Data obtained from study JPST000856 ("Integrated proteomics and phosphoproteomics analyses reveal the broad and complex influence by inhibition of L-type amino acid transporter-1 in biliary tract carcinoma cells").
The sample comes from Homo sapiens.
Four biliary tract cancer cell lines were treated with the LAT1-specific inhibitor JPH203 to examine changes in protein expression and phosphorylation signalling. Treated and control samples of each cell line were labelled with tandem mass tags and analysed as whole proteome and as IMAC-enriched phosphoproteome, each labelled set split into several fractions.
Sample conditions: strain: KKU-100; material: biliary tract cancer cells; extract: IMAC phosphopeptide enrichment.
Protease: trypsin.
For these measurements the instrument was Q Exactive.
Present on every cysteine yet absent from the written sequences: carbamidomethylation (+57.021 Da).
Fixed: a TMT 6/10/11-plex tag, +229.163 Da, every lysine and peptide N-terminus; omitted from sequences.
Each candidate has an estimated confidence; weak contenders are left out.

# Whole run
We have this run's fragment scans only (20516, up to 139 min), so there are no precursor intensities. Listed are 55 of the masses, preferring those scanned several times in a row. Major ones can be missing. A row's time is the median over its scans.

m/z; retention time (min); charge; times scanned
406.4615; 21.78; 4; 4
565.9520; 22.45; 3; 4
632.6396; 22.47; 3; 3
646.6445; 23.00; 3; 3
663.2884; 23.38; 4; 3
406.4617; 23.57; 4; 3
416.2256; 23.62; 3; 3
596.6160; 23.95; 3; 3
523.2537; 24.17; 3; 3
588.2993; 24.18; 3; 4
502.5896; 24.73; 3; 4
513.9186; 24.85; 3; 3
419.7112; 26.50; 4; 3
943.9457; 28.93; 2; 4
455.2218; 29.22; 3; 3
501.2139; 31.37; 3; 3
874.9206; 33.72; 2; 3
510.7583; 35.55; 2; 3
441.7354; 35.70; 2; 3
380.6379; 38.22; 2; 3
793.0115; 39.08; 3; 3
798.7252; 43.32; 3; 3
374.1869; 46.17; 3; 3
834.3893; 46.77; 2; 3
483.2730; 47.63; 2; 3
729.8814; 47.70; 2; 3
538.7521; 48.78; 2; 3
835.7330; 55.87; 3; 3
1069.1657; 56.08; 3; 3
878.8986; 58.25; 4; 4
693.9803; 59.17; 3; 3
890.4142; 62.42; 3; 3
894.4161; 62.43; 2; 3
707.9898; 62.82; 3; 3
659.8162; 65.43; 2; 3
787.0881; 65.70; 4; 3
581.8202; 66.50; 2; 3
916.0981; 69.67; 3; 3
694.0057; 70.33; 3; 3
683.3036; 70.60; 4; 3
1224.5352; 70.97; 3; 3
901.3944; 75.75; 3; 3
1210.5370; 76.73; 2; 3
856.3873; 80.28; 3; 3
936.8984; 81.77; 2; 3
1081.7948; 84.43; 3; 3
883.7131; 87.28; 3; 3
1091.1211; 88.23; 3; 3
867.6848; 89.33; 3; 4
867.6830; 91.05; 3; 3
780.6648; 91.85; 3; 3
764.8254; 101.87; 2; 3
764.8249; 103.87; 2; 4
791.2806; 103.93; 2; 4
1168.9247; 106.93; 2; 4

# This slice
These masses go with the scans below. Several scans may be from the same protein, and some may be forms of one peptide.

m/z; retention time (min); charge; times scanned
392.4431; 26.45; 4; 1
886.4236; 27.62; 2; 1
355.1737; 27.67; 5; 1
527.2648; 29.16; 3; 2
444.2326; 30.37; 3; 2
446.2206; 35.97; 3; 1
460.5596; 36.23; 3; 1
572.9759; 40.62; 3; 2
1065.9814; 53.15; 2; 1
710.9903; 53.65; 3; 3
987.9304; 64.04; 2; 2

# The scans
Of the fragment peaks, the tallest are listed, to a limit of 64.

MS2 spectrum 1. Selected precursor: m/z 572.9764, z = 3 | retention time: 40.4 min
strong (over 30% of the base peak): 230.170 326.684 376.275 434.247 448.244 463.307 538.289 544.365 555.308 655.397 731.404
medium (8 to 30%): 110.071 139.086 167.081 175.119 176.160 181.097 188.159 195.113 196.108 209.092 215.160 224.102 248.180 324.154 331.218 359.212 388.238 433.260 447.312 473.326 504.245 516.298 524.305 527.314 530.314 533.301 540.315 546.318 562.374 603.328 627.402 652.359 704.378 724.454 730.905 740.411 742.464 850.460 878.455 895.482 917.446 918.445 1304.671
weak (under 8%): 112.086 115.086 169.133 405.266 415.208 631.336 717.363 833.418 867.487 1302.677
Proposed peptide: EGRPPEPT[Phospho]PAK (almost certain, 99%)
Source protein: Serine/arginine repetitive matrix protein 2 (SRRM2, Q9UQ35)
Ions assigned:
imm R-17: 112.086
PP internal: 195.113
cleaved tag: 230.170
PPE internal: 324.154
b4-17^2: 326.684
a1: 331.218
b1: 359.212
y1: 376.275
a2: 388.238
y2: 447.312
b6^2: 448.244
y8-98^2: 524.305
b8-98^2: 538.289
precursor-98^3: 540.315
y3: 544.365
b3-17: 555.308
y4-98: 627.402
b4-17: 652.359
y5-98: 724.454
a6: 867.487
b6-17: 878.455
b6: 895.482

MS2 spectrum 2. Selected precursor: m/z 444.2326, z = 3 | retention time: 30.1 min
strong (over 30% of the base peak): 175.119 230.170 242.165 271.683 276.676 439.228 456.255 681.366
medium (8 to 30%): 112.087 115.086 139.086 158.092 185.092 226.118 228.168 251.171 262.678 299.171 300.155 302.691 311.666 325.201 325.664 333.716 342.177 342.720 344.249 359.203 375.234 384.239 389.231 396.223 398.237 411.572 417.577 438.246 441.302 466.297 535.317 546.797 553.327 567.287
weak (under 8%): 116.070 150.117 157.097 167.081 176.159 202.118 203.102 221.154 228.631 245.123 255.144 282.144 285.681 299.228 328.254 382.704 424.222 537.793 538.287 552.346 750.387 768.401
Proposed peptide: PRS[Phospho]PQPPSR (highly likely, 90%)
Ions assigned:
imm R-17: 112.087
PS-28 internal: 157.097
y1-17: 158.092
PS-18 internal: 167.081
y1: 175.119
PS internal: 185.092
PQ internal: 226.118
y4^2: 228.631
cleaved tag: 230.170
b2^2: 242.165
y2-17: 245.123
b3-98^2: 276.676
PPS internal: 282.144
a1: 299.228
b4-98^2: 325.201
b3^2: 325.664
y3-17: 342.177
y3: 359.203
b5-98^2: 389.231
precursor-98^3: 411.572
y4-18: 438.246
y4-17: 439.228
y4: 456.255
b2-17: 466.297
b3-98: 552.346
y5-17: 567.287
y6: 681.366
y7-98: 750.387

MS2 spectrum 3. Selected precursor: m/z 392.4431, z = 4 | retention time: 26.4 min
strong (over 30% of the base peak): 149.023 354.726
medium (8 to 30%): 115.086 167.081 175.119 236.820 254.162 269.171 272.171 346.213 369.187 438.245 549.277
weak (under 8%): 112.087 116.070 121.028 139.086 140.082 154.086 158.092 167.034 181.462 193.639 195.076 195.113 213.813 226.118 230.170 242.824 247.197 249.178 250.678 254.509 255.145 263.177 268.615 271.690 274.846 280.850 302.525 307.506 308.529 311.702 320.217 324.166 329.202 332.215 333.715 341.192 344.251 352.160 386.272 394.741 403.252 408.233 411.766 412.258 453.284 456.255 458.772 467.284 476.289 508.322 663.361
Proposed peptide: RRPS[Phospho]PQPS[Phospho]PR (almost certain, 99%)
Source protein: Serine/arginine repetitive matrix protein 2 (SRRM2, Q9UQ35)
Ions assigned:
imm R-17: 112.087
y1-17: 158.092
y1: 175.119
b2^3: 181.462
b1^2: 193.639
b3^3: 213.813
cleaved tag: 230.170
y2-18: 254.162
y2-17: 255.145
b2-17^2: 263.177
y4^2: 268.615
b2^2: 271.690
y2: 272.171
b3-17^2: 311.702
b3^2: 320.217
y3-98: 341.192
b4-98^2: 354.726
b1: 386.272
b5-98^2: 403.252
y4-98: 438.245
b6-98^2: 467.284
y6-98: 663.361

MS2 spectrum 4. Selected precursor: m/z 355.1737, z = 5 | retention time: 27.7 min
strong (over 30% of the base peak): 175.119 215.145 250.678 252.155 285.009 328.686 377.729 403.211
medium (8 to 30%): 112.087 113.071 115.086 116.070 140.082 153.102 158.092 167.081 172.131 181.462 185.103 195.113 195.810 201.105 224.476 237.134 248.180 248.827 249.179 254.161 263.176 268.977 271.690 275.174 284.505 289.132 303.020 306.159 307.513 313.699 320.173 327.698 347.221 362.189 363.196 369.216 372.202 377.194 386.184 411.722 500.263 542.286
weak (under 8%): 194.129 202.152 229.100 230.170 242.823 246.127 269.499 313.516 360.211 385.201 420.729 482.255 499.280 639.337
Proposed peptide: RRET[Phospho]PS[Phospho]PRPMR (almost certain, 99%)
Source protein: Serine/arginine repetitive matrix protein 2 (SRRM2, Q9UQ35)
Ions assigned:
imm R-17: 112.087
y1-17: 158.092
y1: 175.119
b2^3: 181.462
b3^3: 224.476
cleaved tag: 230.170
b2-17^2: 263.176
b2^2: 271.690
y2-17: 289.132
y2: 306.159
y5-17^2: 320.173
b3-17^2: 327.698
y5^2: 328.686
y6-98^2: 363.196
b4-98^2: 377.729
y3-18: 385.201
y3-17: 386.184
y3: 403.211
y7-98^2: 411.722
PRPM internal: 482.255
y4-17: 542.286
y5-17: 639.337

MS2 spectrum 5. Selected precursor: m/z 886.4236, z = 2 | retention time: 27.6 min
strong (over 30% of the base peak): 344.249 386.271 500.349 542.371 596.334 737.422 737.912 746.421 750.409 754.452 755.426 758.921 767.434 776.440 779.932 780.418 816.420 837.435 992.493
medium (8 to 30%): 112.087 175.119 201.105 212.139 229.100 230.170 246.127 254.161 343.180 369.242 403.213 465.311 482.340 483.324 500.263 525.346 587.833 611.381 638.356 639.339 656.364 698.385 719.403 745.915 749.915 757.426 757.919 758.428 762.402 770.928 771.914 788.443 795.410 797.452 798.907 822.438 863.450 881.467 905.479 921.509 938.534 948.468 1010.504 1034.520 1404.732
Proposed peptide: RRET[Phospho]PS[Phospho]PRPMR (almost certain, 99%)
Source protein: Serine/arginine repetitive matrix protein 2 (SRRM2, Q9UQ35)
Ions assigned:
imm R-17: 112.087
y1: 175.119
cleaved tag: 230.170
b1: 386.271
y3: 403.213
b2-17: 525.346
b2: 542.371
y5-17: 639.339
y5: 656.364
b4-98: 754.452
y7-98: 822.438
precursor-98^2: 837.435

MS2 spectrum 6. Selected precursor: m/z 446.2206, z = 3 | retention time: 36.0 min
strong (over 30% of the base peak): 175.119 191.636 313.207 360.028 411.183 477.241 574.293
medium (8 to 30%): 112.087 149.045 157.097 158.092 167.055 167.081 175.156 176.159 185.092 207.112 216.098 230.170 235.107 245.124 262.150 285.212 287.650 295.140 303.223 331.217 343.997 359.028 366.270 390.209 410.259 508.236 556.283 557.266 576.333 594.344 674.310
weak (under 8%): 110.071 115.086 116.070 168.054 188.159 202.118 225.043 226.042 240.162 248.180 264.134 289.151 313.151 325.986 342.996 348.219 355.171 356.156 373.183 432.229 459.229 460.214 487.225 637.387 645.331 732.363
Proposed peptide: T[Phospho]PPSAPSQSR (almost certain, 99%)
Source protein: Serine/arginine repetitive matrix protein 2 (SRRM2, Q9UQ35)
Ions assigned:
imm R-17: 112.087
PS-28 internal: 157.097
y1-17: 158.092
PS-18 internal: 167.081
y1: 175.119
PS internal: 185.092
SQ internal: 216.098
cleaved tag: 230.170
y2-17: 245.124
y2: 262.150
y5^2: 287.650
PSQ-18 internal: 295.140
PSQ internal: 313.151
y3-17: 373.183
y3: 390.209
b2-98: 410.259
b1: 411.183
y4-18: 459.229
y4-17: 460.214
y4: 477.241
b2: 508.236
y5-18: 556.283
y5-17: 557.266
y5: 574.293
b4-98: 594.344
y6: 645.331
b4-18: 674.310
y7: 732.363

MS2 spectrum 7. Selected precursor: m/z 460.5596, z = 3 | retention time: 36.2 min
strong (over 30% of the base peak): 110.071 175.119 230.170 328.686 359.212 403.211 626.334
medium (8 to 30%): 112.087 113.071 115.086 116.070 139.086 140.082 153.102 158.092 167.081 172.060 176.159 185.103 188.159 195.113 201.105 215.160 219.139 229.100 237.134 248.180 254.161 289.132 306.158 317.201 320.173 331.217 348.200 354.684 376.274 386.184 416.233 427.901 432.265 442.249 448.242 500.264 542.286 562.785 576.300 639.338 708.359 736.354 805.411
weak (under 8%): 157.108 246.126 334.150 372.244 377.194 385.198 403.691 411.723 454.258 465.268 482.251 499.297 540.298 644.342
Relative to scan 4, the neutral mass is about 392.18 Da lighter. The peaks in common include that scan's y1, y2, y3 and y5^2.
Proposed peptide: ETPS[Phospho]PRPMR (highly likely, 95%)
Source protein: Serine/arginine repetitive matrix protein 2 (SRRM2, Q9UQ35)
Ions assigned:
imm R-17: 112.087
y1-18: 157.108
y1-17: 158.092
y1: 175.119
PM-28 internal: 201.105
PM internal: 229.100
cleaved tag: 230.170
PR internal: 254.161
y2-17: 289.132
y2: 306.158
y5-17^2: 320.173
y5^2: 328.686
a1: 331.217
b1: 359.212
y3-18: 385.198
y3-17: 386.184
y3: 403.211
y7-98^2: 411.723
precursor-98^3: 427.901
a2: 432.265
b2-18: 442.249
PRPM internal: 482.251
y4-17: 542.286
b4-98: 626.334
y5-17: 639.338

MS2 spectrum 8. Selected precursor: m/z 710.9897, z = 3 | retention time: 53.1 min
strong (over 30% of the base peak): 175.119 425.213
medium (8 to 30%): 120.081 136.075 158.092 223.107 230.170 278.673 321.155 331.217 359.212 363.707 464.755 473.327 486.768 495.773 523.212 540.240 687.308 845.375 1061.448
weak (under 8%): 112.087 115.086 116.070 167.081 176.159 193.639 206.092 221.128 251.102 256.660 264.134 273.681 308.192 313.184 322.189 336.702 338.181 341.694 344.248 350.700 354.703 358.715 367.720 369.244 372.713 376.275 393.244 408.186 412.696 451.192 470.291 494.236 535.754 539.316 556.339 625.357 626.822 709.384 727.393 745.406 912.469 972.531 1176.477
Proposed peptide: RTSSTLDS[Phospho]EGTFN[Deamidated]SYR (more likely than not, 65%); anything else (less likely, 35%)
Source protein: TBC1 domain family member 5 (TBC1D5, Q92609), if the peptide is right
Ions assigned:
imm R-17: 112.087
imm F: 120.081
imm Y: 136.075
y1-17: 158.092
y1: 175.119
b1^2: 193.639
SY-28 internal: 223.107
cleaved tag: 230.170
SY internal: 251.102
b3-18^2: 278.673
y2-17: 321.155
b4-18^2: 322.189
y2: 338.181
b5-18^2: 372.713
y3-17: 408.186
y3: 425.213
b2-17: 470.291
b7-18^2: 486.768
b7^2: 495.773
y4-17: 523.212
y4: 540.240
b3-18: 556.339
y5: 687.308
b5-17: 745.406
y7: 845.375
b7-18: 972.531

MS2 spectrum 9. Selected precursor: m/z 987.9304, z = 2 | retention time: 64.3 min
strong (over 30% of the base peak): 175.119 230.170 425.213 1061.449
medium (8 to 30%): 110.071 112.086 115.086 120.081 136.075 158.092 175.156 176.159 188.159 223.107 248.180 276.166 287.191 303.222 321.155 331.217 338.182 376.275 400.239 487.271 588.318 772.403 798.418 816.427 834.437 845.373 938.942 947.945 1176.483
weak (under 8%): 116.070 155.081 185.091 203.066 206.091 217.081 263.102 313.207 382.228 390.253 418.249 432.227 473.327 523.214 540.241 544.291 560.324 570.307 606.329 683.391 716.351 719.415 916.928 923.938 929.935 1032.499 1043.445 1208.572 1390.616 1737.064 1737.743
Proposed peptide: TSSTLDS[Phospho]EGTFNSYR selected as M+1 (about even, 50%); TSSTLDSEGTFN[Deamidated]S[Phospho]YR (less likely, 25%); TSSTLDSEGT[Phospho]FNSYR selected as M+1 (less likely, 10%)
Source protein: TBC1 domain family member 5 (TBC1D5, Q92609)
Ions assigned, assuming the first:
imm R-17: 112.086
imm F: 120.081
imm Y: 136.075
y1-17: 158.092
y1: 175.119
cleaved tag: 230.170
a1: 303.222
y2-17: 321.155
b1: 331.217
y2: 338.182
a2: 390.253
b2-18: 400.239
b2: 418.249
y3: 425.213
b3-18: 487.271
b4-18: 588.318
b4: 606.329
b5: 719.415
b6-18: 816.427
b6: 834.437
b8-98: 1032.499

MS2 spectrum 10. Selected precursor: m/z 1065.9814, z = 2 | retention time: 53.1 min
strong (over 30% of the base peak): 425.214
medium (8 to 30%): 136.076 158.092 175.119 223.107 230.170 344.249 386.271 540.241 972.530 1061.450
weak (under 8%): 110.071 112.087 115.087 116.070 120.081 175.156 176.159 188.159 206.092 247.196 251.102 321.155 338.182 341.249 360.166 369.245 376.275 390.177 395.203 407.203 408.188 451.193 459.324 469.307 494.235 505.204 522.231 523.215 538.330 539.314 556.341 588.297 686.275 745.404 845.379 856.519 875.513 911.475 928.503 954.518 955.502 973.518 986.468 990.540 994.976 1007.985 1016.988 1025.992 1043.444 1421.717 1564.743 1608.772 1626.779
Proposed peptide: RTSSTLDSEGT[Phospho]FN[Deamidated]SYR (highly likely, 90%)
Source protein: TBC1 domain family member 5 (TBC1D5, Q92609)
Ions assigned:
imm R-17: 112.087
imm F: 120.081
imm Y: 136.076
y1-17: 158.092
y1: 175.119
SY-28 internal: 223.107
cleaved tag: 230.170
SY internal: 251.102
y2-17: 321.155
y2: 338.182
b1: 386.271
y3-18: 407.203
y3-17: 408.188
y3: 425.214
a2: 459.324
b2-18: 469.307
y4-18: 522.231
y4-17: 523.215
y4: 540.241
b3-18: 556.341
b5-17: 745.404
b6: 875.513
b7-18: 972.530
b7-17: 973.518
b7: 990.540
precursor-98^2: 1016.988
y9-98: 1043.444
b13-98: 1608.772

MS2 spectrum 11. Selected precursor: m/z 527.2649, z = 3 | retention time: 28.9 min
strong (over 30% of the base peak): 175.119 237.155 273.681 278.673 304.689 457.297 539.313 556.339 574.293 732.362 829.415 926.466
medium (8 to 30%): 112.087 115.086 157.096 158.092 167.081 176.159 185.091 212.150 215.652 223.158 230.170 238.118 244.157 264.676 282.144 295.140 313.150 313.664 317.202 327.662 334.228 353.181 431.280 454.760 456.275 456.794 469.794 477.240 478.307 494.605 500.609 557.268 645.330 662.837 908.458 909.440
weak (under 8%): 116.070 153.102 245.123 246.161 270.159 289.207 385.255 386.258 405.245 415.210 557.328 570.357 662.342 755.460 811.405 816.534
Against scan 6, the neutral mass is about 243.13 Da heavier. The peaks in common include that scan's y1, y4, y5, y6 and y7.
Proposed peptide: SRT[Phospho]PPSAPSQSR (almost certain, 99%)
Source protein: Serine/arginine repetitive matrix protein 2 (SRRM2, Q9UQ35)
Ions assigned:
imm R-17: 112.087
PS-28 internal: 157.096
y1-17: 158.092
PS-18 internal: 167.081
y1: 175.119
PS internal: 185.091
cleaved tag: 230.170
b2^2: 237.155
y2-17: 245.123
b3-98^2: 278.673
PPS internal: 282.144
a1: 289.207
PSQ-18 internal: 295.140
PSQ internal: 313.150
b1: 317.202
b3^2: 327.662
PPSA internal: 353.181
y8^2: 415.210
b7-98^2: 454.760
b2-17: 456.275
y4: 477.240
precursor-98^3: 494.605
b3-98: 556.339
y5-17: 557.268
y5: 574.293
y6: 645.330
y7: 732.362
y8-18: 811.405
y8: 829.415
y9-18: 908.458
y9-17: 909.440
y9: 926.466

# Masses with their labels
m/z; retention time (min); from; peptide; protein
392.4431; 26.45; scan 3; RRPS[Phospho]PQPS[Phospho]PR; SRRM2
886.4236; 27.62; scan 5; RRET[Phospho]PS[Phospho]PRPMR; SRRM2
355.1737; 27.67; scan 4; RRET[Phospho]PS[Phospho]PRPMR; SRRM2
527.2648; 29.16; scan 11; SRT[Phospho]PPSAPSQSR; SRRM2
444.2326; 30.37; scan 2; PRS[Phospho]PQPPSR; -
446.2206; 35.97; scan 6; T[Phospho]PPSAPSQSR; SRRM2
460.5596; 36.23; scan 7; ETPS[Phospho]PRPMR; SRRM2
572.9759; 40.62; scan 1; EGRPPEPT[Phospho]PAK; SRRM2
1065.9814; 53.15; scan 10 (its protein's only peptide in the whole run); RTSSTLDSEGT[Phospho]FN[Deamidated]SYR; TBC1D5 (rests on one peptide)
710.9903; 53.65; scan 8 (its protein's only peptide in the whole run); RTSSTLDS[Phospho]EGTFN[Deamidated]SYR (uncertain); TBC1D5, if the peptide is right (rests on one peptide)
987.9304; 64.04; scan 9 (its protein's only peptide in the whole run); TSSTLDS[Phospho]EGTFNSYR selected as M+1 (modification uncertain); TBC1D5 (rests on one peptide)

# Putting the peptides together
- Scans 1, 3, 4, 5, 6, 7 and 11: 6 peptides of Serine/arginine repetitive matrix protein 2 (SRRM2, Q9UQ35). These scans cover residues 2407-2418, 2592-2602, 2699-2708 and 2735-2745 of its 2752 residues.
- Scans 9 and 10: 2 peptides of TBC1 domain family member 5 (TBC1D5, Q92609). These scans cover residues 41-56 of its 795 residues. Scan 8 may belong here too.